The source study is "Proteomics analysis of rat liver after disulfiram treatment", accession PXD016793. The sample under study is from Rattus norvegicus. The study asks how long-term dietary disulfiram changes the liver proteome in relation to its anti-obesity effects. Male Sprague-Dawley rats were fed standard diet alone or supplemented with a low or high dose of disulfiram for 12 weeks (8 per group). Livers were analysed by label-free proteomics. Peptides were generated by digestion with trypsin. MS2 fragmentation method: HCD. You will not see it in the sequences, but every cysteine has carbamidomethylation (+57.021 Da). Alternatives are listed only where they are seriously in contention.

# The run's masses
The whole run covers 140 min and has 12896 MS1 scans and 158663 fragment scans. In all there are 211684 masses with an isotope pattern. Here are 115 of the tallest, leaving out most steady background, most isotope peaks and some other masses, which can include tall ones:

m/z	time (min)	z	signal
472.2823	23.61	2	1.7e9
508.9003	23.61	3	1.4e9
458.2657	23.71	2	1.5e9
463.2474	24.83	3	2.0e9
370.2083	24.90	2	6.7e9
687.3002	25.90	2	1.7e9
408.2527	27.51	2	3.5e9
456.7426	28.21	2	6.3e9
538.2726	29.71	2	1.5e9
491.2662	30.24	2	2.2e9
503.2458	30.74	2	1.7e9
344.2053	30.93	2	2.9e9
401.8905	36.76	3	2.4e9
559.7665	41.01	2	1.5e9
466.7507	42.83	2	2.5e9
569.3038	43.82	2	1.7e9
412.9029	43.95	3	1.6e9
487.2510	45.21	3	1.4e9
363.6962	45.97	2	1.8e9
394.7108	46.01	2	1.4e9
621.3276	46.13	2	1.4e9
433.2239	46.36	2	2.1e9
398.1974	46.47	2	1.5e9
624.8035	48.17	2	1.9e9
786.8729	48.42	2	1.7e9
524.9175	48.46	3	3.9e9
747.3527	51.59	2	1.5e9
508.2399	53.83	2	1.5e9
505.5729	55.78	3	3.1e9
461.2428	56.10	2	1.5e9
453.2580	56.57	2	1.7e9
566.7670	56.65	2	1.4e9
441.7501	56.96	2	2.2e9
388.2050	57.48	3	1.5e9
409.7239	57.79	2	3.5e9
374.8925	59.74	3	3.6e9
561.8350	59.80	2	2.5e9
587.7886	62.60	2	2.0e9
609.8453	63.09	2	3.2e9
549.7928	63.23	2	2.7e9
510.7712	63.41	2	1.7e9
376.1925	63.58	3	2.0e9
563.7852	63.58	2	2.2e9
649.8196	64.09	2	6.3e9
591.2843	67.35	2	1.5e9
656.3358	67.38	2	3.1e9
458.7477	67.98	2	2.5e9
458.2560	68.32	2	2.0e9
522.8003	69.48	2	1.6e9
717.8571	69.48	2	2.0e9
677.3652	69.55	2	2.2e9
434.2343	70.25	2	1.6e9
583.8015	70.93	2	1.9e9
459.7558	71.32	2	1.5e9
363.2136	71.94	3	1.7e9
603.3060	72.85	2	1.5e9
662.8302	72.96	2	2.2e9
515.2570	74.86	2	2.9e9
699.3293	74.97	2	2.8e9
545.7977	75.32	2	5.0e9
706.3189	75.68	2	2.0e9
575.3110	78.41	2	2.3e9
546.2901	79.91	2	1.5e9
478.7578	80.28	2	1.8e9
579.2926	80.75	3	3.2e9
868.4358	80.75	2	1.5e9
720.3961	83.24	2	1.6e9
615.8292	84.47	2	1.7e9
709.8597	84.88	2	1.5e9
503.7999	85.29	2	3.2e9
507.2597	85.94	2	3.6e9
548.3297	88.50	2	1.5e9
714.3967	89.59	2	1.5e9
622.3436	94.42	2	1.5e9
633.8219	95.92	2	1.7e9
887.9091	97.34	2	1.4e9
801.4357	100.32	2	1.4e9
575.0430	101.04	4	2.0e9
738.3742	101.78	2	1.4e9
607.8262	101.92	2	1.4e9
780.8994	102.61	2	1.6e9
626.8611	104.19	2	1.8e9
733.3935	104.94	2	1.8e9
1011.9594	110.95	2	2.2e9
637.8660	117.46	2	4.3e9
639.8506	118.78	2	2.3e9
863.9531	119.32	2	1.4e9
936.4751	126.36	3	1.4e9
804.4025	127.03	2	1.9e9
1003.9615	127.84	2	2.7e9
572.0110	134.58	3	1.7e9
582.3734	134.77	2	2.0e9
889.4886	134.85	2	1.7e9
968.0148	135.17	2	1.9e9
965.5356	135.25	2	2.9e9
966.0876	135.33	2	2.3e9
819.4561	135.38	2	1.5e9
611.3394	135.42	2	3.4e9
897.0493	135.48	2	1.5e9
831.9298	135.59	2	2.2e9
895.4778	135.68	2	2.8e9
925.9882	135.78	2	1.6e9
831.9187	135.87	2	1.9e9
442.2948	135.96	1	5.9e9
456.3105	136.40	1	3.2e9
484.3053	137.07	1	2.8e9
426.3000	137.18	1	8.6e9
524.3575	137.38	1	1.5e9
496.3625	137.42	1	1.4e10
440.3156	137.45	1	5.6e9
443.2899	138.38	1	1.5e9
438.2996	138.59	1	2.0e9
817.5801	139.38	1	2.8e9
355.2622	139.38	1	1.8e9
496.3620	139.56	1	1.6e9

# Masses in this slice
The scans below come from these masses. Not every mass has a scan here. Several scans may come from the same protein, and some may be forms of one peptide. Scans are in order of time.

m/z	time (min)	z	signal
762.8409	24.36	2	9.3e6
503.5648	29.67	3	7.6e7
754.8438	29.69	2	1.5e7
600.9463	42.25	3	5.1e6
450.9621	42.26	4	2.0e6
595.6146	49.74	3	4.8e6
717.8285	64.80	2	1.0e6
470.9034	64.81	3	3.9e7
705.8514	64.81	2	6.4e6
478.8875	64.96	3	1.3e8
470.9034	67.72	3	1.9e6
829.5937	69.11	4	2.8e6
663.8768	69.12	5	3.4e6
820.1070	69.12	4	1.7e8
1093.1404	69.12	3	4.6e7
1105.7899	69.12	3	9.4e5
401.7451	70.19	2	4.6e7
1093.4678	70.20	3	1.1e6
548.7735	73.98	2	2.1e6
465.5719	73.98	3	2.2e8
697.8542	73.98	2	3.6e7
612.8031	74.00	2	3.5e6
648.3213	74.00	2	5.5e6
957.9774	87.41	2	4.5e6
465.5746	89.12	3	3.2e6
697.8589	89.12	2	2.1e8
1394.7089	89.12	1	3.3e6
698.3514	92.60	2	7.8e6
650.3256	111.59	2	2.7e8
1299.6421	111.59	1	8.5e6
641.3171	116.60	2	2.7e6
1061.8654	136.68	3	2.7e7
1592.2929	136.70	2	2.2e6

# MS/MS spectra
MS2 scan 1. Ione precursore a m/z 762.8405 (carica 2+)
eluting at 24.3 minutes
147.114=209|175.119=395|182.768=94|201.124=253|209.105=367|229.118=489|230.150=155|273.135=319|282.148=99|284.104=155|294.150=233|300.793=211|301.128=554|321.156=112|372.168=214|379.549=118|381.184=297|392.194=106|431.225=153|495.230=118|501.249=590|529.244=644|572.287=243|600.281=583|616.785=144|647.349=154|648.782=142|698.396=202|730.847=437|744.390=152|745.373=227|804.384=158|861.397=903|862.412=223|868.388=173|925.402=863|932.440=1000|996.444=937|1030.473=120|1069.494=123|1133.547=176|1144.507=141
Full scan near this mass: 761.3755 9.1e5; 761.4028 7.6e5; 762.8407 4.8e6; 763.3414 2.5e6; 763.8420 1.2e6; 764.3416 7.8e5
Possible identities:
1. VEYHAGGSTQNSM(ox)K (0.99)
Peak labels:
147.114=209 y1|175.119=395 none|182.768=94 none|201.124=253 a2|209.105=367 int HA|229.118=489 b2|230.150=155 y2-64|273.135=319 none|282.148=99 none|284.104=155 none|294.150=233 y2|300.793=211 none|301.128=554 none|321.156=112 none|372.168=214 int YHA|379.549=118 none|381.184=297 y3|392.194=106 none|431.225=153 y4-64|495.230=118 y4|501.249=590 a4|529.244=644 b4|572.287=243 a5|600.281=583 b5|616.785=144 none|647.349=154 none|648.782=142 y12^2+|698.396=202 none|730.847=437 prec-64^2+|744.390=152 none|745.373=227 none|804.384=158 y8-64|861.397=903 none|862.412=223 none|868.388=173 y8|925.402=863 y9|932.440=1000 none|996.444=937 y10|1030.473=120 b10|1069.494=123 none|1133.547=176 none|1144.507=141 b11

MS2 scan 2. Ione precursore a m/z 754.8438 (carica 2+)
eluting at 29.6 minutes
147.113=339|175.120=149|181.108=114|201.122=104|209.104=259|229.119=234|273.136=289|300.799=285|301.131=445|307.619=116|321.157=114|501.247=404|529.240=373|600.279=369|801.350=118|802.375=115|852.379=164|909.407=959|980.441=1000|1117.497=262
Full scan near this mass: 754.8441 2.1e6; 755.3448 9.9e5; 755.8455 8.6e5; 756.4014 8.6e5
Against scan 1, this peptide measures about 15.99 Da lighter. Shared peaks include scan 1's b2, b4, b5 and y1. Moved by the same mass: scan 1's y8 to 852.379, y9 to 909.407, y10 to 980.441.
Possible identities:
1. VEYHAGGSTQNSMK (0.99)
Peak labels:
147.113=339 y1|175.120=149 none|181.108=114 int HA-28|201.122=104 a2|209.104=259 int HA|229.119=234 b2|273.136=289 int YH-28|300.799=285 none|301.131=445 int YH|307.619=116 none|321.157=114 none|501.247=404 a4|529.240=373 b4|600.279=369 b5|801.350=118 b8|802.375=115 none|852.379=164 y8|909.407=959 y9|980.441=1000 y10|1117.497=262 y11

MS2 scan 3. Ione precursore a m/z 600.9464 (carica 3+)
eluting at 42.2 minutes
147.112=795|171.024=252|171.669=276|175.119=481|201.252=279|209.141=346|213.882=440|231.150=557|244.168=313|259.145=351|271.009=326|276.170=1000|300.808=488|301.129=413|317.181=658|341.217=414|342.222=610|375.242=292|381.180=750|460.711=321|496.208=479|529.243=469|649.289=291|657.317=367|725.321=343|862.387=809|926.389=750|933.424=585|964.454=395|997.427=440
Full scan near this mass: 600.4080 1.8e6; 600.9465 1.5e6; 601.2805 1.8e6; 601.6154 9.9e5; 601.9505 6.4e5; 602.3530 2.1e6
Possible identities:
1. FKVEYHAGGSTQN(deam)SM(ox)K (0.98)
Peak labels:
147.112=795 y1|171.024=252 none|171.669=276 none|175.119=481 none|201.252=279 none|209.141=346 none|213.882=440 none|231.150=557 none|244.168=313 none|259.145=351 b2-17|271.009=326 none|276.170=1000 b2|300.808=488 none|301.129=413 none|317.181=658 y3-64|341.217=414 none|342.222=610 none|375.242=292 b3|381.180=750 y3|460.711=321 none|496.208=479 y4|529.243=469 int VEYH|649.289=291 y12^2+|657.317=367 none|725.321=343 y6|862.387=809 y9-64|926.389=750 y9|933.424=585 y10-64|964.454=395 none|997.427=440 y10

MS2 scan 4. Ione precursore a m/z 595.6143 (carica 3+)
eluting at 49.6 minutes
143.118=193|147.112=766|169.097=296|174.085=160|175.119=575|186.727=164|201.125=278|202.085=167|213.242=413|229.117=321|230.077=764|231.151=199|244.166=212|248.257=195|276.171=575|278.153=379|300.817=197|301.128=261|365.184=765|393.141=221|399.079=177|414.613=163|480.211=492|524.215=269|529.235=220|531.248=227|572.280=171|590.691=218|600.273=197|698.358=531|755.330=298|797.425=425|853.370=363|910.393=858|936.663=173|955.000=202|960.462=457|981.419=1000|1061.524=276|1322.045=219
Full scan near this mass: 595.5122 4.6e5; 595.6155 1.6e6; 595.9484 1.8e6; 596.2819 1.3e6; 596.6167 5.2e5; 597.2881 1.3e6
Compared with scan 3, the neutral mass is about 16.00 Da lighter. Shared peaks include scan 3's b2 and y1. Shifted by that mass: that scan's y3 to 365.184, y4 to 480.211, y9 to 910.393, y10 to 981.419.
Possible identities:
1. FKVEYHAGGSTQN(deam)SMK (0.98)
Peak labels:
143.118=193 none|147.112=766 y1|169.097=296 none|174.085=160 none|175.119=575 none|186.727=164 none|201.125=278 none|202.085=167 none|213.242=413 none|229.117=321 none|230.077=764 none|231.151=199 none|244.166=212 none|248.257=195 none|276.171=575 b2|278.153=379 y2|300.817=197 none|301.128=261 none|365.184=765 y3|393.141=221 none|399.079=177 none|414.613=163 none|480.211=492 y4|524.215=269 none|529.235=220 int VEYH|531.248=227 none|572.280=171 none|590.691=218 none|600.273=197 none|698.358=531 none|755.330=298 y14^2+|797.425=425 none|853.370=363 y8|910.393=858 y9|936.663=173 none|955.000=202 none|960.462=457 none|981.419=1000 y10|1061.524=276 none|1322.045=219 none

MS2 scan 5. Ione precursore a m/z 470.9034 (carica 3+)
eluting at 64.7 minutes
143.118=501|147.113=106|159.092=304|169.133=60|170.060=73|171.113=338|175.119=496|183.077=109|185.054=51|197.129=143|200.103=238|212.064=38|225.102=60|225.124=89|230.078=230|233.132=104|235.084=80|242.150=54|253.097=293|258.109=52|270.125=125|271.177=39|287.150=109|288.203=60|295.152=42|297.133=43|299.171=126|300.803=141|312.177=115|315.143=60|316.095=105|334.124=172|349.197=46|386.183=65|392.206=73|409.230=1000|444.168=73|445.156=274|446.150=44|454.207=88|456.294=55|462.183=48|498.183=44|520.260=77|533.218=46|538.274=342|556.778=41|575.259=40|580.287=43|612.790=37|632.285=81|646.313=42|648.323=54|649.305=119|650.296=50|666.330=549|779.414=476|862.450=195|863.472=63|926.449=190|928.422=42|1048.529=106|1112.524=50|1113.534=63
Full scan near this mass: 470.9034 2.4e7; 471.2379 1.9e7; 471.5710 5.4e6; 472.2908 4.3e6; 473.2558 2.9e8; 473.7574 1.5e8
Possible identities:
1. VAQWM(ox)IQEPHR (0.99)
Peak labels:
143.118=501 a2|147.113=106 none|159.092=304 immonium W|169.133=60 none|170.060=73 none|171.113=338 b2|175.119=496 y1|183.077=109 none|185.054=51 none|197.129=143 none|200.103=238 int AQ|212.064=38 none|225.102=60 none|225.124=89 none|230.078=230 none|233.132=104 none|235.084=80 none|242.150=54 int IQ|253.097=293 none|258.109=52 int QE|270.125=125 none|271.177=39 a3|287.150=109 int QW-28|288.203=60 none|295.152=42 y2-17|297.133=43 none|299.171=126 b3|300.803=141 none|312.177=115 y2|315.143=60 int QW|316.095=105 none|334.124=172 int WM(ox)|349.197=46 none|386.183=65 int AQW|392.206=73 y3-17|409.230=1000 y3|444.168=73 none|445.156=274 none|446.150=44 none|454.207=88 none|456.294=55 none|462.183=48 int QWM(ox)|498.183=44 none|520.260=77 y4-18|533.218=46 int AQWM(ox)|538.274=342 y4|556.778=41 none|575.259=40 none|580.287=43 none|612.790=37 none|632.285=81 b5|646.313=42 none|648.323=54 y5-18|649.305=119 y5-17|650.296=50 none|666.330=549 y5|779.414=476 y6|862.450=195 y7-64|863.472=63 none|926.449=190 y7|928.422=42 none|1048.529=106 y8-64|1112.524=50 y8|1113.534=63 y8 iso1

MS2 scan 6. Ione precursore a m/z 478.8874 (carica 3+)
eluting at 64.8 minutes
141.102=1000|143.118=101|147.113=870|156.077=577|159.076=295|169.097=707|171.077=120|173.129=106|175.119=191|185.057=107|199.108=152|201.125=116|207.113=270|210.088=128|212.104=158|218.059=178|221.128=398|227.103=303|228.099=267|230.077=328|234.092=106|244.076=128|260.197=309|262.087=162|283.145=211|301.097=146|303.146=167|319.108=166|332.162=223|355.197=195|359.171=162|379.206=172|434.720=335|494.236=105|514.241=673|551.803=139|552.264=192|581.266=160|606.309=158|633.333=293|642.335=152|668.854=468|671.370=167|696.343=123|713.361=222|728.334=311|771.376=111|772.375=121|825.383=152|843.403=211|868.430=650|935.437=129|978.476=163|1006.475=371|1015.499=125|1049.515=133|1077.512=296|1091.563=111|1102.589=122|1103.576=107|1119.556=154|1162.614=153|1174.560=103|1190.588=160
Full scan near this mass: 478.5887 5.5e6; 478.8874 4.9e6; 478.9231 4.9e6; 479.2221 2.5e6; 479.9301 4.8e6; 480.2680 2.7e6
Possible identities:
1. TGCTFPEKPNFH (0.99)
Peak labels:
141.102=1000 none|143.118=101 none|147.113=870 none|156.077=577 y1|159.076=295 b2|169.097=707 none|171.077=120 none|173.129=106 none|175.119=191 none|185.057=107 none|199.108=152 none|201.125=116 none|207.113=270 none|210.088=128 none|212.104=158 none|218.059=178 none|221.128=398 none|227.103=303 none|228.099=267 none|230.077=328 none|234.092=106 none|244.076=128 none|260.197=309 none|262.087=162 none|283.145=211 none|301.097=146 b3-18|303.146=167 y2|319.108=166 b3|332.162=223 none|355.197=195 int PEK|359.171=162 int PNF|379.206=172 none|434.720=335 y7^2+|494.236=105 none|514.241=673 y4|551.803=139 none|552.264=192 none|581.266=160 none|606.309=158 none|633.333=293 none|642.335=152 y5|668.854=468 none|671.370=167 none|696.343=123 none|713.361=222 int PEKPNF|728.334=311 none|771.376=111 y6|772.375=121 none|825.383=152 none|843.403=211 none|868.430=650 y7|935.437=129 none|978.476=163 none|1006.475=371 none|1015.499=125 y8|1049.515=133 none|1077.512=296 none|1091.563=111 none|1102.589=122 none|1103.576=107 none|1119.556=154 none|1162.614=153 none|1174.560=103 none|1190.588=160 none

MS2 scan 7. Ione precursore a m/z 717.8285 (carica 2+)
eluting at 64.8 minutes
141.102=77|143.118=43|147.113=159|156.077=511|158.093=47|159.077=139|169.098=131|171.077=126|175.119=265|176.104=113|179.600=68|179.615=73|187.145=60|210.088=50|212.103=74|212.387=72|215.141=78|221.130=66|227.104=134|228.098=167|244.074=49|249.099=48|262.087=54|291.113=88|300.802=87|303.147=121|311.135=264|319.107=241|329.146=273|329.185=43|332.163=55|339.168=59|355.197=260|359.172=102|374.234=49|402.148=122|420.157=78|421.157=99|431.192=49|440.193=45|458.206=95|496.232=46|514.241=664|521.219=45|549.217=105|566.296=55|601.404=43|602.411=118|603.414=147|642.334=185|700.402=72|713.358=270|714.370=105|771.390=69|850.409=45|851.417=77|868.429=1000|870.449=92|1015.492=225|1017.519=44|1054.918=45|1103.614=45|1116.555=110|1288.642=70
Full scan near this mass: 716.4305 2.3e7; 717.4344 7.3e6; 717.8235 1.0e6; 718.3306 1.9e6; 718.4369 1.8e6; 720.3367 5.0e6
Same neutral mass as scan 6, in a different charge state and at about the same time. Shared peaks include that scan's b3, y1, y2, y4, y5, y6, y7 and y8.
Possible identities:
1. TGCTFPEKPNFH (0.99)
Peak labels:
141.102=77 none|143.118=43 none|147.113=159 none|156.077=511 y1|158.093=47 none|159.077=139 b2|169.098=131 none|171.077=126 none|175.119=265 none|176.104=113 none|179.600=68 none|179.615=73 none|187.145=60 none|210.088=50 none|212.103=74 int PN|212.387=72 none|215.141=78 none|221.130=66 none|227.104=134 int PE|228.098=167 none|244.074=49 int CT-18|249.099=48 none|262.087=54 int CT|291.113=88 a3|300.802=87 none|303.147=121 y2|311.135=264 none|319.107=241 b3|329.146=273 none|329.185=43 none|332.163=55 none|339.168=59 none|355.197=260 int PEK|359.172=102 int PNF|374.234=49 none|402.148=122 b4-18|420.157=78 b4|421.157=99 none|431.192=49 none|440.193=45 none|458.206=95 none|496.232=46 y4-18|514.241=664 y4|521.219=45 none|549.217=105 b5-18|566.296=55 int PEKPN|601.404=43 none|602.411=118 none|603.414=147 none|642.334=185 y5|700.402=72 none|713.358=270 int PEKPNF|714.370=105 none|771.390=69 y6|850.409=45 y7-18|851.417=77 y7-17|868.429=1000 y7|870.449=92 none|1015.492=225 y8|1017.519=44 none|1054.918=45 none|1103.614=45 none|1116.555=110 y9|1288.642=70 none

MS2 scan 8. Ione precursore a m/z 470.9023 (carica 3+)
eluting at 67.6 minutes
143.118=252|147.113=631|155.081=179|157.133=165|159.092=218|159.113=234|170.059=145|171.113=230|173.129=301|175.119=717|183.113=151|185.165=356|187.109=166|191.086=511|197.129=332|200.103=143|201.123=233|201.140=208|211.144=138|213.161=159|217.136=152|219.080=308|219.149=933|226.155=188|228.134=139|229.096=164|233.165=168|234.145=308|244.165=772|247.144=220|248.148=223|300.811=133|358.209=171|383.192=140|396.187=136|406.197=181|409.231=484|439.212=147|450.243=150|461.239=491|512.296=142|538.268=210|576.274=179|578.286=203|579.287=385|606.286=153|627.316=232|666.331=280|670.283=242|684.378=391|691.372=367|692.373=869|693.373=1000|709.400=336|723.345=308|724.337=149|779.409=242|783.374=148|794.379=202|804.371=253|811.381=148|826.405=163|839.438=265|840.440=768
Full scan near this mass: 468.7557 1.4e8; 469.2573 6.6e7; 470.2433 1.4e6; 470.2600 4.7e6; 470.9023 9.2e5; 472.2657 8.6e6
The same precursor as scan 5, but 3 min later. Recurring here: scan 5's b2, y1, y3, y4, y5 and y6.
Possible identities:
1. VAQWM(ox)IQEPHR (0.90)
Peak labels:
143.118=252 a2|147.113=631 none|155.081=179 none|157.133=165 none|159.092=218 immonium W|159.113=234 none|170.059=145 none|171.113=230 b2|173.129=301 none|175.119=717 y1|183.113=151 none|185.165=356 none|187.109=166 none|191.086=511 none|197.129=332 none|200.103=143 none|201.123=233 none|201.140=208 none|211.144=138 none|213.161=159 none|217.136=152 none|219.080=308 none|219.149=933 none|226.155=188 none|228.134=139 none|229.096=164 none|233.165=168 none|234.145=308 none|244.165=772 none|247.144=220 none|248.148=223 none|300.811=133 none|358.209=171 none|383.192=140 none|396.187=136 none|406.197=181 none|409.231=484 y3|439.212=147 none|450.243=150 none|461.239=491 none|512.296=142 none|538.268=210 y4|576.274=179 none|578.286=203 none|579.287=385 none|606.286=153 none|627.316=232 none|666.331=280 y5|670.283=242 none|684.378=391 none|691.372=367 none|692.373=869 none|693.373=1000 none|709.400=336 none|723.345=308 none|724.337=149 none|779.409=242 y6|783.374=148 none|794.379=202 none|804.371=253 none|811.381=148 none|826.405=163 none|839.438=265 none|840.440=768 none

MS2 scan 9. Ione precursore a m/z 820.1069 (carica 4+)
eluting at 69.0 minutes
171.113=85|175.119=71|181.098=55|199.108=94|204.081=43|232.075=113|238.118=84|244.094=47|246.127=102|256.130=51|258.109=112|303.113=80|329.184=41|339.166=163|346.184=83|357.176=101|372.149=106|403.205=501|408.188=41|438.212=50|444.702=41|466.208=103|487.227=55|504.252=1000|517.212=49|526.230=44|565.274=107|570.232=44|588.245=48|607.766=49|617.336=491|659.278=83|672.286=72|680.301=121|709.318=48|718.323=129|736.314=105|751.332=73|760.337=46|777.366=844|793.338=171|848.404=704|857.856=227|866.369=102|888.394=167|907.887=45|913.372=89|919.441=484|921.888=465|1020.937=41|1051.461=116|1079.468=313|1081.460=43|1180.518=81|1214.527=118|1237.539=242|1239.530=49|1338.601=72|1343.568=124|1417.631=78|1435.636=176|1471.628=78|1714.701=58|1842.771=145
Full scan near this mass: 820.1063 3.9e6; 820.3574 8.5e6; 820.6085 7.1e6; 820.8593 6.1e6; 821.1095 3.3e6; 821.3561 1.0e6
Possible identities:
1. AADAHVDAHYYEQNEQPTGTCAACITGGNR (0.99)
Peak labels:
171.113=85 int PT-28|175.119=71 y1|181.098=55 int PT-18|199.108=94 int PT|204.081=43 int CA-28|232.075=113 int CA|238.118=84 int PTG-18|244.094=47 int NE|246.127=102 none|256.130=51 int PTG|258.109=112 b3|303.113=80 int CAA|329.184=41 int ITGG|339.166=163 none|346.184=83 y3|357.176=101 int PTGT|372.149=106 int EQN|403.205=501 y4|408.188=41 none|438.212=50 a5|444.702=41 b9^2+|466.208=103 b5|487.227=55 y5-17|504.252=1000 y5|517.212=49 none|526.230=44 b10^2+|565.274=107 b6|570.232=44 none|588.245=48 int PTGTCA|607.766=49 b11^2+|617.336=491 y6|659.278=83 none|672.286=72 b12^2+|680.301=121 b7|709.318=48 y14-18^2+|718.323=129 y14^2+|736.314=105 b13^2+|751.332=73 b8|760.337=46 y7-17|777.366=844 y7|793.338=171 b14^2+|848.404=704 y8|857.856=227 b15^2+|866.369=102 none|888.394=167 b9|907.887=45 none|913.372=89 b16-17^2+|919.441=484 y9|921.888=465 b16^2+|1020.937=41 b18^2+|1051.461=116 b10|1079.468=313 y10|1081.460=43 none|1180.518=81 y11|1214.527=118 b11|1237.539=242 y12|1239.530=49 none|1338.601=72 y13|1343.568=124 b12|1417.631=78 y14-18|1435.636=176 y14|1471.628=78 b13|1714.701=58 b15|1842.771=145 b16

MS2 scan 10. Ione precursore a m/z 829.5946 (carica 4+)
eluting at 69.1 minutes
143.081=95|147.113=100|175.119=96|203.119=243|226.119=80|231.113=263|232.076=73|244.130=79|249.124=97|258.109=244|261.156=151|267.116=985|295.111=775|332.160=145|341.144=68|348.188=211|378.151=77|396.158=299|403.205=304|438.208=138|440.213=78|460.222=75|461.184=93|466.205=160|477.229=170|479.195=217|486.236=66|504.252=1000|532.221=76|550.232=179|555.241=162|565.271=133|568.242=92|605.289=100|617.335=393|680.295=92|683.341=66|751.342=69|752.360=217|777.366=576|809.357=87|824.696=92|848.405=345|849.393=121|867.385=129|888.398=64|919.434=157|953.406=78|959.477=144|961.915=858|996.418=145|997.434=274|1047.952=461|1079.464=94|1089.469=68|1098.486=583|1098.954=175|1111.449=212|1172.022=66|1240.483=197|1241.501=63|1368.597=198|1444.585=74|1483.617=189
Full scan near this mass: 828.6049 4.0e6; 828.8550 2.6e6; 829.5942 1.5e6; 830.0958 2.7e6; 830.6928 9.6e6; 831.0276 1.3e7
Relative to scan 9, the neutral mass is about 37.95 Da heavier. Shared peaks include scan 9's y1, y4, y5, y6, y7, y8, y9 and y10.
Possible identities:
1. AADAHVDAHYYEQNEQPTGTCAACITGGNR, carrying a potassium ion in place of a proton (+37.956 Da) at an undetermined site (0.90)
Peak labels:
143.081=95 b2|147.113=100 none|175.119=96 y1|203.119=243 none|226.119=80 none|231.113=263 none|232.076=73 none|244.130=79 none|249.124=97 none|258.109=244 b3|261.156=151 none|267.116=985 none|295.111=775 none|332.160=145 none|341.144=68 none|348.188=211 none|378.151=77 none|396.158=299 none|403.205=304 y4|438.208=138 a5|440.213=78 none|460.222=75 y9^2+|461.184=93 b12^3+|466.205=160 b5|477.229=170 none|479.195=217 none|486.236=66 y5-18|504.252=1000 y5|532.221=76 none|550.232=179 none|555.241=162 none|565.271=133 b6|568.242=92 none|605.289=100 none|617.335=393 y6|680.295=92 b7|683.341=66 none|751.342=69 b8|752.360=217 none|777.366=576 y7|809.357=87 none|824.696=92 none|848.405=345 y8|849.393=121 none|867.385=129 none|888.398=64 b9|919.434=157 y9|953.406=78 none|959.477=144 none|961.915=858 none|996.418=145 y26^3+|997.434=274 none|1047.952=461 none|1079.464=94 y10|1089.469=68 none|1098.486=583 none|1098.954=175 none|1111.449=212 none|1172.022=66 none|1240.483=197 none|1241.501=63 none|1368.597=198 none|1444.585=74 none|1483.617=189 none

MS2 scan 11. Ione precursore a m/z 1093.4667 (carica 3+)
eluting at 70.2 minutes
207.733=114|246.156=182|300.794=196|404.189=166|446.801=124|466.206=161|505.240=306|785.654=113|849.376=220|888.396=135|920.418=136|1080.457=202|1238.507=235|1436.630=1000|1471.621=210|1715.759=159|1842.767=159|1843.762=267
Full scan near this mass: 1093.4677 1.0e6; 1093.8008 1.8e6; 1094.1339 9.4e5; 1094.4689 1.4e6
Compared with scan 9, this peptide measures about 0.98 Da heavier. Shared peaks include scan 9's b5, b9, b13 and b16. Shifted by that mass: scan 9's y4 to 404.189, y5 to 505.240, y8 to 849.376, y9 to 920.418, y10 to 1080.457.
Possible identities:
1. AADAHVDAHYYEQNEQPTGTCAACITGGN(deam)R (0.85)
2. something unlisted (0.15)
Peak labels:
207.733=114 none|246.156=182 none|300.794=196 none|404.189=166 y4|446.801=124 none|466.206=161 b5|505.240=306 y5|785.654=113 none|849.376=220 y8|888.396=135 b9|920.418=136 y9|1080.457=202 y10|1238.507=235 y12|1436.630=1000 y14|1471.621=210 b13|1715.759=159 none|1842.767=159 b16|1843.762=267 b16 iso1

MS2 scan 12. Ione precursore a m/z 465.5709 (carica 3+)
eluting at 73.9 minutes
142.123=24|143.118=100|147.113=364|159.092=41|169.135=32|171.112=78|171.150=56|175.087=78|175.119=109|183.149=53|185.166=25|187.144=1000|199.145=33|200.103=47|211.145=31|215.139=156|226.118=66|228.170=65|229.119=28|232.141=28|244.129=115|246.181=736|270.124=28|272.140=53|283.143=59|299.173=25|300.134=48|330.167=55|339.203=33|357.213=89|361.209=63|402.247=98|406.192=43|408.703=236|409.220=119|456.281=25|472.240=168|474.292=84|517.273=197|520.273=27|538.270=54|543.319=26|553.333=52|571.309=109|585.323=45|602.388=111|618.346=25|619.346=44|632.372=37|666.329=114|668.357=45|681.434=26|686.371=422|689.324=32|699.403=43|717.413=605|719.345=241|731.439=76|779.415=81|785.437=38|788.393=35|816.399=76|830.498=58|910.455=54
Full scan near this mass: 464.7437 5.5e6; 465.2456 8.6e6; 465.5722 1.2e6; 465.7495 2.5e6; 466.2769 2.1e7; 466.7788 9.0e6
Against scan 8, this peptide measures about 15.99 Da lighter. Shared peaks include that scan's b2, y1, y4, y5 and y6.
Possible identities:
1. VAQWMIQEPHR (0.90)
Peak labels:
142.123=24 none|143.118=100 a2|147.113=364 none|159.092=41 immonium W|169.135=32 none|171.112=78 b2|171.150=56 none|175.087=78 none|175.119=109 y1|183.149=53 none|185.166=25 none|187.144=1000 none|199.145=33 none|200.103=47 none|211.145=31 none|215.139=156 none|226.118=66 none|228.170=65 none|229.119=28 none|232.141=28 none|244.129=115 none|246.181=736 none|270.124=28 none|272.140=53 none|283.143=59 none|299.173=25 b3|300.134=48 none|330.167=55 none|339.203=33 none|357.213=89 none|361.209=63 none|402.247=98 none|406.192=43 none|408.703=236 none|409.220=119 none|456.281=25 none|472.240=168 none|474.292=84 none|517.273=197 none|520.273=27 none|538.270=54 y4|543.319=26 none|553.333=52 none|571.309=109 none|585.323=45 none|602.388=111 none|618.346=25 none|619.346=44 none|632.372=37 none|666.329=114 y5|668.357=45 none|681.434=26 none|686.371=422 none|689.324=32 none|699.403=43 none|717.413=605 none|719.345=241 none|731.439=76 none|779.415=81 y6|785.437=38 none|788.393=35 none|816.399=76 none|830.498=58 none|910.455=54 y7

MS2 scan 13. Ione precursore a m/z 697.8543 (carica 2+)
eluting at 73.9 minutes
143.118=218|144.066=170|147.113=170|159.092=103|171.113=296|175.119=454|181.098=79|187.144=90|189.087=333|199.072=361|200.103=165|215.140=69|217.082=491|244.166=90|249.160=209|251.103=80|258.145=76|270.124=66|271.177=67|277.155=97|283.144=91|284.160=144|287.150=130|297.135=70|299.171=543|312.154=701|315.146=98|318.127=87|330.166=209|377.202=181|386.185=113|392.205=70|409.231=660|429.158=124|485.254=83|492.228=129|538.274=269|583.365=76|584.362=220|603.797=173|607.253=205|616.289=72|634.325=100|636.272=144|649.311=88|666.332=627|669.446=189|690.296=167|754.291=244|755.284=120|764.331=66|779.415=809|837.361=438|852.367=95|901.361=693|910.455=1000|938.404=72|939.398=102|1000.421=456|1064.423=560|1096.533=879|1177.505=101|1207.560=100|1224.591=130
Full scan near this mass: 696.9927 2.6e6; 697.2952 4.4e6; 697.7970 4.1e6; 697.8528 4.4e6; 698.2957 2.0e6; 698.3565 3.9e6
Same neutral mass as scan 12, in a different charge state and at about the same time. The peaks in common include scan 12's b2, b3, y1, y4, y5, y6 and y7.
Possible identities:
1. VAQWMIQEPHR (0.99)
Peak labels:
143.118=218 a2|144.066=170 none|147.113=170 none|159.092=103 immonium W|171.113=296 b2|175.119=454 y1|181.098=79 none|187.144=90 none|189.087=333 none|199.072=361 none|200.103=165 int AQ|215.140=69 none|217.082=491 none|244.166=90 none|249.160=209 none|251.103=80 none|258.145=76 none|270.124=66 none|271.177=67 a3|277.155=97 none|283.144=91 none|284.160=144 none|287.150=130 int QW-28|297.135=70 none|299.171=543 b3|312.154=701 none|315.146=98 int QW|318.127=87 int WM|330.166=209 none|377.202=181 none|386.185=113 int AQW|392.205=70 y3-17|409.231=660 y3|429.158=124 none|485.254=83 b4|492.228=129 none|538.274=269 y4|583.365=76 none|584.362=220 none|603.797=173 y9-18^2+|607.253=205 none|616.289=72 b5|634.325=100 none|636.272=144 none|649.311=88 y5-17|666.332=627 y5|669.446=189 none|690.296=167 none|754.291=244 none|755.284=120 none|764.331=66 none|779.415=809 y6|837.361=438 none|852.367=95 none|901.361=693 none|910.455=1000 y7|938.404=72 none|939.398=102 none|1000.421=456 none|1064.423=560 none|1096.533=879 y8|1177.505=101 none|1207.560=100 y9-17|1224.591=130 y9
Likely also present: DTLYFM(ox)DDTEK, 2+, precursor 697.30. Ions: y1 147.113; b2 217.082; b3 330.166; y3 377.202; y4 492.228; y5 607.253; y6 754.291; y7 901.361; y8 1064.423; y9 1177.505

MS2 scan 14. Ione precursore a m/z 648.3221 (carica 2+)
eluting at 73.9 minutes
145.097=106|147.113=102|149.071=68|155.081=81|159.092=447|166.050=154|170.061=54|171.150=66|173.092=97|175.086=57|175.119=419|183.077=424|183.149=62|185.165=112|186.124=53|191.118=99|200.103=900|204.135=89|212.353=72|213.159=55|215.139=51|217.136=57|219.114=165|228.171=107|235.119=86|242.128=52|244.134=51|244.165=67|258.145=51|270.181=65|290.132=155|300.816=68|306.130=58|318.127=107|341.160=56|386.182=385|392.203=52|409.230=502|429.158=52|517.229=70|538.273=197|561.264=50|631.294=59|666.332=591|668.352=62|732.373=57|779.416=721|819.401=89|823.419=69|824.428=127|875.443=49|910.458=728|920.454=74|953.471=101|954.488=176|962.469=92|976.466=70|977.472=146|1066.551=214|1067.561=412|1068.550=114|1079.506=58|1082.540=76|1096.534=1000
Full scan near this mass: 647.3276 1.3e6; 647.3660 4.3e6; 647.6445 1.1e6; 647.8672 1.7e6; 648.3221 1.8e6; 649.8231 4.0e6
Relative to scan 12, this peptide measures about 99.06 Da lighter. The two peak together, so the shorter may have broken off the longer in the ion source. The peaks in common include that scan's y1, y4, y5, y6 and y7.
Possible identities:
1. AQWMIQEPHR (0.99)
Peak labels:
145.097=106 none|147.113=102 none|149.071=68 none|155.081=81 none|159.092=447 immonium W|166.050=154 none|170.061=54 none|171.150=66 none|173.092=97 none|175.086=57 none|175.119=419 y1|183.077=424 b2-17|183.149=62 none|185.165=112 none|186.124=53 none|191.118=99 none|200.103=900 b2|204.135=89 none|212.353=72 none|213.159=55 none|215.139=51 none|217.136=57 none|219.114=165 none|228.171=107 none|235.119=86 int PH|242.128=52 none|244.134=51 none|244.165=67 none|258.145=51 none|270.181=65 none|290.132=155 int WM-28|300.816=68 none|306.130=58 none|318.127=107 int WM|341.160=56 none|386.182=385 b3|392.203=52 y3-17|409.230=502 y3|429.158=52 none|517.229=70 b4|538.273=197 y4|561.264=50 b9^2+|631.294=59 none|666.332=591 y5|668.352=62 none|732.373=57 none|779.416=721 y6|819.401=89 none|823.419=69 none|824.428=127 none|875.443=49 none|910.458=728 y7|920.454=74 none|953.471=101 none|954.488=176 none|962.469=92 none|976.466=70 none|977.472=146 none|1066.551=214 none|1067.561=412 none|1068.550=114 none|1079.506=58 y8-17|1082.540=76 none|1096.534=1000 y8

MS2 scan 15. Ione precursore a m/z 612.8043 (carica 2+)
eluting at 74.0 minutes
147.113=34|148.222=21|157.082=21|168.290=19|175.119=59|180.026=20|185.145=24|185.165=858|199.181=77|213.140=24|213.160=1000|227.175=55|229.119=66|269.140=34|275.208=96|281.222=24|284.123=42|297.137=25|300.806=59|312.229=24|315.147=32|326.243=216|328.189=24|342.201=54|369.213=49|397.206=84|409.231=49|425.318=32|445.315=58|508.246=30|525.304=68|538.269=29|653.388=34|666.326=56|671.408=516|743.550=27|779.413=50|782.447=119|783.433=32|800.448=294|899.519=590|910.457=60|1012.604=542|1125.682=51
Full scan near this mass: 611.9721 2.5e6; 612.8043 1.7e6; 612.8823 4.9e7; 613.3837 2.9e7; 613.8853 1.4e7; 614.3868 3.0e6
Compared with scan 14, this peptide measures about 71.04 Da lighter. The two peak together, so the shorter may have broken off the longer in the ion source. Shared peaks include scan 14's y1, y3, y4, y5, y6 and y7. Moved by the same mass: that scan's b3 to 315.147 (b2 here).
Possible identities:
1. QWMIQEPHR (0.85)
2. something unlisted (0.15)
Peak labels:
147.113=34 none|148.222=21 none|157.082=21 none|168.290=19 none|175.119=59 y1|180.026=20 none|185.145=24 none|185.165=858 none|199.181=77 none|213.140=24 none|213.160=1000 none|227.175=55 none|229.119=66 none|269.140=34 none|275.208=96 none|281.222=24 none|284.123=42 none|297.137=25 b2-18|300.806=59 none|312.229=24 none|315.147=32 b2|326.243=216 none|328.189=24 none|342.201=54 none|369.213=49 none|397.206=84 none|409.231=49 y3|425.318=32 none|445.315=58 none|508.246=30 none|525.304=68 none|538.269=29 y4|653.388=34 none|666.326=56 y5|671.408=516 none|743.550=27 none|779.413=50 y6|782.447=119 none|783.433=32 none|800.448=294 none|899.519=590 none|910.457=60 y7|1012.604=542 none|1125.682=51 none

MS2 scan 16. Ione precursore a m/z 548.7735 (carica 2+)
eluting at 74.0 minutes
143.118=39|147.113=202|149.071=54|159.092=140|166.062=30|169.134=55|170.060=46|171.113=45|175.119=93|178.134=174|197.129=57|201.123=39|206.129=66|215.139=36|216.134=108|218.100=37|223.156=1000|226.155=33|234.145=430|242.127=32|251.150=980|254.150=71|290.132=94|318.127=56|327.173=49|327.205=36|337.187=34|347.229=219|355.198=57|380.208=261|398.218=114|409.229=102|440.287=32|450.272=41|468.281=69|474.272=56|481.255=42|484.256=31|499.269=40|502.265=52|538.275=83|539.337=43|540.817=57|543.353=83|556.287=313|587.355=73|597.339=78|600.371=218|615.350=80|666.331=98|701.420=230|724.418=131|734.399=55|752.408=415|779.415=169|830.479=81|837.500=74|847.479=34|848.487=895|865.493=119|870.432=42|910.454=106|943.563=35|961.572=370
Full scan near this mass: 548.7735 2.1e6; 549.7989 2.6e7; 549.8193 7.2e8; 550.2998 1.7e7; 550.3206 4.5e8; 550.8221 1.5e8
Compared with scan 15, the neutral mass is about 128.06 Da lighter. Recurring here: scan 15's y1, y3, y4, y5, y6 and y7.
Possible identities:
1. WMIQEPHR (0.90)
Peak labels:
143.118=39 none|147.113=202 none|149.071=54 none|159.092=140 immonium W|166.062=30 none|169.134=55 none|170.060=46 none|171.113=45 none|175.119=93 y1|178.134=174 none|197.129=57 none|201.123=39 none|206.129=66 none|215.139=36 none|216.134=108 none|218.100=37 none|223.156=1000 none|226.155=33 none|234.145=430 none|242.127=32 none|251.150=980 none|254.150=71 none|290.132=94 a2|318.127=56 b2|327.173=49 none|327.205=36 none|337.187=34 none|347.229=219 none|355.198=57 none|380.208=261 none|398.218=114 none|409.229=102 y3|440.287=32 none|450.272=41 none|468.281=69 none|474.272=56 none|481.255=42 none|484.256=31 none|499.269=40 none|502.265=52 none|538.275=83 y4|539.337=43 none|540.817=57 none|543.353=83 none|556.287=313 none|587.355=73 none|597.339=78 none|600.371=218 none|615.350=80 none|666.331=98 y5|701.420=230 none|724.418=131 none|734.399=55 none|752.408=415 none|779.415=169 y6|830.479=81 none|837.500=74 none|847.479=34 none|848.487=895 none|865.493=119 none|870.432=42 none|910.454=106 y7|943.563=35 none|961.572=370 none

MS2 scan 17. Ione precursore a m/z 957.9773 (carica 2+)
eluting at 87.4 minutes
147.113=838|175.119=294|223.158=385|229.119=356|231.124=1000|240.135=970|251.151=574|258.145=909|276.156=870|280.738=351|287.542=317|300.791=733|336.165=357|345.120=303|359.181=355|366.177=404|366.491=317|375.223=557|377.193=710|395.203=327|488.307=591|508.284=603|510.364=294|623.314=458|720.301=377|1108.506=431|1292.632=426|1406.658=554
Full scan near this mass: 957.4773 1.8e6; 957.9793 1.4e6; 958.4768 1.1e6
Possible identities:
1. EKHLDLENNWM(ox)LVEK selected as M+1 (0.75)
2. EKHLDLENNW(ox)MLVEK selected as M+1 (0.20)
Localization is not certain.
Peak labels (best match):
147.113=838 y1|175.119=294 none|223.158=385 none|229.119=356 int LD|231.124=1000 none|240.135=970 b2-18|251.151=574 int HL|258.145=909 b2|276.156=870 y2|280.738=351 none|287.542=317 none|300.791=733 none|336.165=357 none|345.120=303 none|359.181=355 none|366.177=404 int HLD|366.491=317 none|375.223=557 y3|377.193=710 b3-18|395.203=327 b3|488.307=591 y4|508.284=603 b4|510.364=294 none|623.314=458 b5|720.301=377 none|1108.506=431 none|1292.632=426 none|1406.658=554 y11

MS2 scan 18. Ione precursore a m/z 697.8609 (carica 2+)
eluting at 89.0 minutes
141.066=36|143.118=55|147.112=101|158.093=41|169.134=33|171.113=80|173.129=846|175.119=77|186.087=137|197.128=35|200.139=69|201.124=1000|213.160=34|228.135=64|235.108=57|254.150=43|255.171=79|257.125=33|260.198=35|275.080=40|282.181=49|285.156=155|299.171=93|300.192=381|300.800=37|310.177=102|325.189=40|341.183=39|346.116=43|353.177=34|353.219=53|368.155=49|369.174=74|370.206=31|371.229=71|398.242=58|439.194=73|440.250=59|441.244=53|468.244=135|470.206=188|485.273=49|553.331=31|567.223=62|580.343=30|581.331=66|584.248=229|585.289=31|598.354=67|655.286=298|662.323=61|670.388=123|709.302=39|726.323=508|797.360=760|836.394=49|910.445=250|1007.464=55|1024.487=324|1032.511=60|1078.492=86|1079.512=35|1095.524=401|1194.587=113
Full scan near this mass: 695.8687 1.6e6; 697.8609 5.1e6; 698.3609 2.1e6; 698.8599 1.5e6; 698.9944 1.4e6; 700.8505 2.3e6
Possible identities:
1. SLVANLAAANCYK (0.99)
Peak labels:
141.066=36 none|143.118=55 int VA-28|147.112=101 y1|158.093=41 int AN-28|169.134=33 none|171.113=80 int VA|173.129=846 a2|175.119=77 none|186.087=137 int AN|197.128=35 none|200.139=69 int NL-28|201.124=1000 b2|213.160=34 int LV|228.135=64 int NL|235.108=57 none|254.150=43 none|255.171=79 none|257.125=33 int AAN|260.198=35 none|275.080=40 int NC|282.181=49 b3-18|285.156=155 int VAN|299.171=93 int ANL|300.192=381 b3|300.800=37 none|310.177=102 y2|325.189=40 none|341.183=39 none|346.116=43 int ANC|353.177=34 none|353.219=53 b4-18|368.155=49 none|369.174=74 none|370.206=31 int ANLA|371.229=71 b4|398.242=58 int LVAN|439.194=73 none|440.250=59 none|441.244=53 none|468.244=135 b5-17|470.206=188 y3|485.273=49 b5|553.331=31 none|567.223=62 y4-17|580.343=30 b6-18|581.331=66 b6-17|584.248=229 y4|585.289=31 none|598.354=67 b6|655.286=298 y5|662.323=61 none|670.388=123 none|709.302=39 y6-17|726.323=508 y6|797.360=760 y7|836.394=49 none|910.445=250 y8|1007.464=55 y9-17|1024.487=324 y9|1032.511=60 none|1078.492=86 y10-17|1079.512=35 none|1095.524=401 y10|1194.587=113 y11

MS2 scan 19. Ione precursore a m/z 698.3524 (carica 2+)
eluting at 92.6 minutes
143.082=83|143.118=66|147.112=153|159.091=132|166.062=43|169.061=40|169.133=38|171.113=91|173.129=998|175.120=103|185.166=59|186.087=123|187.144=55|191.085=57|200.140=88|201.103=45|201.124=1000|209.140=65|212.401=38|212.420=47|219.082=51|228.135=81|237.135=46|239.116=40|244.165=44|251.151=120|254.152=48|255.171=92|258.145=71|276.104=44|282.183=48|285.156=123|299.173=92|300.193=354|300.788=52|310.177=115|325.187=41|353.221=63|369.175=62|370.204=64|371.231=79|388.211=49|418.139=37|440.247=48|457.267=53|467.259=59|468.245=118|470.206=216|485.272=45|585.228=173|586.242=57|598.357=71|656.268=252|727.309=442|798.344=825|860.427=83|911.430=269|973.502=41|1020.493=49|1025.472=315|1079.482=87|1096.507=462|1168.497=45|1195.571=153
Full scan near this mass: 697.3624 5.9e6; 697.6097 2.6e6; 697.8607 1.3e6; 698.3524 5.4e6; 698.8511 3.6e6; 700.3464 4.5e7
Compared with scan 18, this peptide measures about 0.98 Da heavier. The peaks in common include scan 18's b2, b3, b4, b5, b6, y1, y2 and y3. Moved by the same mass: that scan's y4 to 585.228, y5 to 656.268, y6 to 727.309, y7 to 798.344, y8 to 911.430.
Possible identities:
1. SLVANLAAAN(deam)CYK (0.99)
Peak labels:
143.082=83 int AA|143.118=66 int VA-28|147.112=153 y1|159.091=132 none|166.062=43 none|169.061=40 none|169.133=38 none|171.113=91 int VA|173.129=998 a2|175.120=103 none|185.166=59 none|186.087=123 int AN|187.144=55 none|191.085=57 none|200.140=88 int NL-28|201.103=45 none|201.124=1000 b2|209.140=65 none|212.401=38 none|212.420=47 none|219.082=51 none|228.135=81 int NL|237.135=46 none|239.116=40 none|244.165=44 none|251.151=120 none|254.152=48 none|255.171=92 none|258.145=71 none|276.104=44 none|282.183=48 b3-18|285.156=123 int VAN|299.173=92 int ANL|300.193=354 b3|300.788=52 none|310.177=115 y2|325.187=41 none|353.221=63 b4-18|369.175=62 none|370.204=64 none|371.231=79 b4|388.211=49 none|418.139=37 int AAN(deam)C|440.247=48 none|457.267=53 none|467.259=59 b5-18|468.245=118 b5-17|470.206=216 y3|485.272=45 b5|585.228=173 y4|586.242=57 none|598.357=71 b6|656.268=252 y5|727.309=442 y6|798.344=825 y7|860.427=83 none|911.430=269 y8|973.502=41 none|1020.493=49 none|1025.472=315 y9|1079.482=87 y10-17|1096.507=462 y10|1168.497=45 none|1195.571=153 y11

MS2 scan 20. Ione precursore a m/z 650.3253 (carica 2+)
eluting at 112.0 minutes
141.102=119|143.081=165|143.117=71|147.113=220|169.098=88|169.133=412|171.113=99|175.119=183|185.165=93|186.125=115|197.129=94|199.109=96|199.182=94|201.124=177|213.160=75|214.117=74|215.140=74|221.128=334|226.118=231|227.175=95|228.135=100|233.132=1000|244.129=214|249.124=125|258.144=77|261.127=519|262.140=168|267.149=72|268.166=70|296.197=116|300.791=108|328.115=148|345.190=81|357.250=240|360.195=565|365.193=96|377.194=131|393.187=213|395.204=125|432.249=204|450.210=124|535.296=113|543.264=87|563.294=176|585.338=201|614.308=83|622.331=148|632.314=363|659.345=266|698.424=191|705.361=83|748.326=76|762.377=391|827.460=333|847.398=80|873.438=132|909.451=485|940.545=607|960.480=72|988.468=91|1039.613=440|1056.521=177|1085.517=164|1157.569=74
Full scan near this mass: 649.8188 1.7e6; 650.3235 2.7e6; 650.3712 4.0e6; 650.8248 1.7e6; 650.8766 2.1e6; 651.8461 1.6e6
Possible identities:
1. AATFFGCIGIDK (0.99)
Peak labels:
141.102=119 none|143.081=165 b2|143.117=71 none|147.113=220 y1|169.098=88 none|169.133=412 none|171.113=99 none|175.119=183 none|185.165=93 none|186.125=115 none|197.129=94 none|199.109=96 none|199.182=94 none|201.124=177 none|213.160=75 none|214.117=74 none|215.140=74 none|221.128=334 none|226.118=231 b3-18|227.175=95 none|228.135=100 none|233.132=1000 none|244.129=214 b3|249.124=125 none|258.144=77 none|261.127=519 none|262.140=168 y2|267.149=72 none|268.166=70 none|296.197=116 none|300.791=108 none|328.115=148 none|345.190=81 none|357.250=240 none|360.195=565 none|365.193=96 none|377.194=131 none|393.187=213 none|395.204=125 none|432.249=204 y4|450.210=124 none|535.296=113 none|543.264=87 none|563.294=176 none|585.338=201 none|614.308=83 none|622.331=148 none|632.314=363 none|659.345=266 none|698.424=191 none|705.361=83 y6|748.326=76 none|762.377=391 y7|827.460=333 none|847.398=80 none|873.438=132 none|909.451=485 y8|940.545=607 none|960.480=72 none|988.468=91 none|1039.613=440 none|1056.521=177 y9|1085.517=164 none|1157.569=74 y10

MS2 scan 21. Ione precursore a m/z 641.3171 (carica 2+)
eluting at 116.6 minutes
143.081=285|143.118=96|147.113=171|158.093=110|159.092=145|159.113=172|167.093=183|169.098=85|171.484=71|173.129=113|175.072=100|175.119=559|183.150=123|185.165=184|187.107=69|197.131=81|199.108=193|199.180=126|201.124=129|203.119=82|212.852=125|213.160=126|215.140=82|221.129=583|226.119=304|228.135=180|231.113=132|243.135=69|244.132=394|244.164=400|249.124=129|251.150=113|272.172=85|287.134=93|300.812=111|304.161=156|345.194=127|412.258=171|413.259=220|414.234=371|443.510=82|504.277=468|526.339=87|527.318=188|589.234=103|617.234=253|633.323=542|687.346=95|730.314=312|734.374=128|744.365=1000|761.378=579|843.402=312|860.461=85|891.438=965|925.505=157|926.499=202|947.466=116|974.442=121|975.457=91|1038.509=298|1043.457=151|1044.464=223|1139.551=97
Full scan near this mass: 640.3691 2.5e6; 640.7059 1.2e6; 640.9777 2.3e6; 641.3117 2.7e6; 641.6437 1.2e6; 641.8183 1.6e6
Compared with scan 20, this peptide measures about 18.02 Da lighter. The peaks in common include that scan's b2, b3 and y1. Moved by the same mass: scan 20's y4 to 414.234, y6 to 687.346, y7 to 744.365, y8 to 891.438, y10 to 1139.551.
Possible identities:
1. AATFFGCIGID(-h2o)K (0.50)
2. something unlisted (0.50)
Peak labels:
143.081=285 b2|143.118=96 none|147.113=171 y1|158.093=110 none|159.092=145 none|159.113=172 none|167.093=183 none|169.098=85 none|171.484=71 none|173.129=113 none|175.072=100 none|175.119=559 none|183.150=123 none|185.165=184 none|187.107=69 none|197.131=81 none|199.108=193 none|199.180=126 none|201.124=129 none|203.119=82 none|212.852=125 none|213.160=126 none|215.140=82 none|221.129=583 none|226.119=304 b3-18|228.135=180 none|231.113=132 none|243.135=69 none|244.132=394 b3|244.164=400 none|249.124=129 none|251.150=113 none|272.172=85 none|287.134=93 none|300.812=111 none|304.161=156 none|345.194=127 none|412.258=171 none|413.259=220 none|414.234=371 y4|443.510=82 none|504.277=468 none|526.339=87 none|527.318=188 y5|589.234=103 none|617.234=253 none|633.323=542 none|687.346=95 y6|730.314=312 none|734.374=128 none|744.365=1000 y7|761.378=579 none|843.402=312 none|860.461=85 none|891.438=965 y8|925.505=157 none|926.499=202 none|947.466=116 none|974.442=121 none|975.457=91 none|1038.509=298 b10|1043.457=151 none|1044.464=223 none|1139.551=97 y10

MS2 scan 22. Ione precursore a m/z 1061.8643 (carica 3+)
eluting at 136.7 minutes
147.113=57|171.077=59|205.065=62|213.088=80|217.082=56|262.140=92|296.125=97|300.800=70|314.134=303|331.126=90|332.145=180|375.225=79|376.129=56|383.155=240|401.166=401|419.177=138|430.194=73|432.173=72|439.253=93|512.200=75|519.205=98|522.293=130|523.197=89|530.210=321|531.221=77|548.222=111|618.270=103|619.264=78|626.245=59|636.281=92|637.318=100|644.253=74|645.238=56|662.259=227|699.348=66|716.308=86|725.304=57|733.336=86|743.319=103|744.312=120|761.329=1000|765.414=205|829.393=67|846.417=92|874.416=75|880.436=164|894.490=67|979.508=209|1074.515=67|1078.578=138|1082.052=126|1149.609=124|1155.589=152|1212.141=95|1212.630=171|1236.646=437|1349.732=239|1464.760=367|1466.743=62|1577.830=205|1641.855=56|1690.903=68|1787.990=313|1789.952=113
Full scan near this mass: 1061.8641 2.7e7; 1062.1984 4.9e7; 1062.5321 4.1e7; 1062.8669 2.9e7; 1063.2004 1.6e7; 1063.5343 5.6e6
Possible identities:
1. (ac)-TSTSENVLFGM(ox)GNPLLDISAVVDKDFLDK (0.99)
Peak labels:
147.113=57 y1|171.077=59 none|205.065=62 int GM(ox)|213.088=80 b2-18|217.082=56 int SE|262.140=92 y2|296.125=97 none|300.800=70 none|314.134=303 b3-18|331.126=90 int SEN|332.145=180 b3|375.225=79 y3|376.129=56 int GM(ox)GN|383.155=240 none|401.166=401 b4-18|419.177=138 b4|430.194=73 int SENV|432.173=72 int TSEN|439.253=93 int PLLD|512.200=75 none|519.205=98 none|522.293=130 y4|523.197=89 none|530.210=321 b5-18|531.221=77 none|548.222=111 b5|618.270=103 none|619.264=78 none|626.245=59 none|636.281=92 none|637.318=100 y5|644.253=74 b6-18|645.238=56 b6-17|662.259=227 b6|699.348=66 none|716.308=86 none|725.304=57 none|733.336=86 a7|743.319=103 b7-18|744.312=120 none|761.329=1000 b7|765.414=205 y6|829.393=67 none|846.417=92 a8|874.416=75 b8|880.436=164 y7|894.490=67 y16^2+|979.508=209 y8|1074.515=67 none|1078.578=138 y9|1082.052=126 y20^2+|1149.609=124 y10|1155.589=152 y21^2+|1212.141=95 none|1212.630=171 none|1236.646=437 y11|1349.732=239 y12|1464.760=367 y13|1466.743=62 none|1577.830=205 y14|1641.855=56 none|1690.903=68 none|1787.990=313 y16|1789.952=113 none

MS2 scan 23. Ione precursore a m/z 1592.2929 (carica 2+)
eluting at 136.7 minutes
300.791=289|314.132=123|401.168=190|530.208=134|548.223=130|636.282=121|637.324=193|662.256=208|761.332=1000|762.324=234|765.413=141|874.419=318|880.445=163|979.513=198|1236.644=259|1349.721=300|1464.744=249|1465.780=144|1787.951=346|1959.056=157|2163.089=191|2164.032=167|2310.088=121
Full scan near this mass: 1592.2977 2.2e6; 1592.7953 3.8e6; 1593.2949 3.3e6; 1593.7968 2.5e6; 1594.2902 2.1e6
Same neutral mass as scan 22, at another charge and at about the same time. The peaks in common include scan 22's y5, y6, y7, y8, y11, y12, y13 and y16.
Possible identities:
1. (ac)-TSTSENVLFGM(ox)GNPLLDISAVVDKDFLDK (0.99)
Peak labels:
300.791=289 none|314.132=123 b3-18|401.168=190 b4-18|530.208=134 b5-18|548.223=130 b5|636.282=121 none|637.324=193 y5|662.256=208 b6|761.332=1000 b7|762.324=234 none|765.413=141 y6|874.419=318 b8|880.445=163 y7|979.513=198 y8|1236.644=259 y11|1349.721=300 y12|1464.744=249 y13|1465.780=144 none|1787.951=346 y16|1959.056=157 y18|2163.089=191 y20|2164.032=167 none|2310.088=121 none

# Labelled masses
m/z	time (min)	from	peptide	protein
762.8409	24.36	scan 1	VEYHAGGSTQNSM(ox)K	Adk
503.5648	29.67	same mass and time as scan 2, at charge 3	VEYHAGGSTQNSMK	Adk
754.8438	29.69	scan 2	VEYHAGGSTQNSMK	Adk
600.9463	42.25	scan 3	FKVEYHAGGSTQN(deam)SM(ox)K	Adk
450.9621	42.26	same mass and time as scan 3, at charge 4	FKVEYHAGGSTQN(deam)SM(ox)K	Adk
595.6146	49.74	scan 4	FKVEYHAGGSTQN(deam)SMK	Adk
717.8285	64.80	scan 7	TGCTFPEKPNFH	a variant or close relative of Adk
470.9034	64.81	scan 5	VAQWM(ox)IQEPHR	Adk
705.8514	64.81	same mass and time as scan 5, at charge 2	VAQWM(ox)IQEPHR	Adk
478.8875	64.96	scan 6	TGCTFPEKPNFH	a variant or close relative of Adk
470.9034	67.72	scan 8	VAQWM(ox)IQEPHR	Adk
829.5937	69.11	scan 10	AADAHVDAHYYEQNEQPTGTCAACITGGNR plus a potassium ion in place of a proton (+37.956 Da), site not determined	Adk
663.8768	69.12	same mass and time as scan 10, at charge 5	AADAHVDAHYYEQNEQPTGTCAACITGGNR with a potassium ion in place of a proton (+37.956 Da); the site is not settled	Adk
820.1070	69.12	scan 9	AADAHVDAHYYEQNEQPTGTCAACITGGNR	Adk
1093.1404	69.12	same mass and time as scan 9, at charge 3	AADAHVDAHYYEQNEQPTGTCAACITGGNR	Adk
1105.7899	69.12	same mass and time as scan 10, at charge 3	AADAHVDAHYYEQNEQPTGTCAACITGGNR with a potassium ion in place of a proton (+37.956 Da) (unlocalised)	Adk
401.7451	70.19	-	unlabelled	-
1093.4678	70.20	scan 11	AADAHVDAHYYEQNEQPTGTCAACITGGN(deam)R	Adk
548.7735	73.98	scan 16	WMIQEPHR	Adk
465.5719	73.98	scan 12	VAQWMIQEPHR	Adk
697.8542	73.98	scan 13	VAQWMIQEPHR	Adk
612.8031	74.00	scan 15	QWMIQEPHR	Adk
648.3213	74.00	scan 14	AQWMIQEPHR	Adk
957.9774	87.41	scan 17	EKHLDLENNWM(ox)LVEK selected as M+1 (site uncertain)	Adk
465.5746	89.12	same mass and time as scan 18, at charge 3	SLVANLAAANCYK	Adk
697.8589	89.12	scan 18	SLVANLAAANCYK	Adk
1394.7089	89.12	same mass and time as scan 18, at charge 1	SLVANLAAANCYK	Adk
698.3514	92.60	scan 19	SLVANLAAAN(deam)CYK	Adk
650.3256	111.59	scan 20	AATFFGCIGIDK	Adk
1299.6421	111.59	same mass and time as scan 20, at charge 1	AATFFGCIGIDK	Adk
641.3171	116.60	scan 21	AATFFGCIGID(-h2o)K (uncertain)	Adk, if the peptide is right
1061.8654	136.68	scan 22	(ac)-TSTSENVLFGM(ox)GNPLLDISAVVDKDFLDK	a variant or close relative of Adk
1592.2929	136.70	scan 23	(ac)-TSTSENVLFGM(ox)GNPLLDISAVVDKDFLDK	a variant or close relative of Adk

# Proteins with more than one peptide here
- Scans 1, 2, 3, 4, 5, 6, 7, 8, 9, 10, 11, 12, 13, 14, 15, 16, 17, 18, 19, 20, 22 and 23: 12 peptides of Adenosine kinase (Adk, Q64640) or of its close relatives. Scan 21 may belong here too.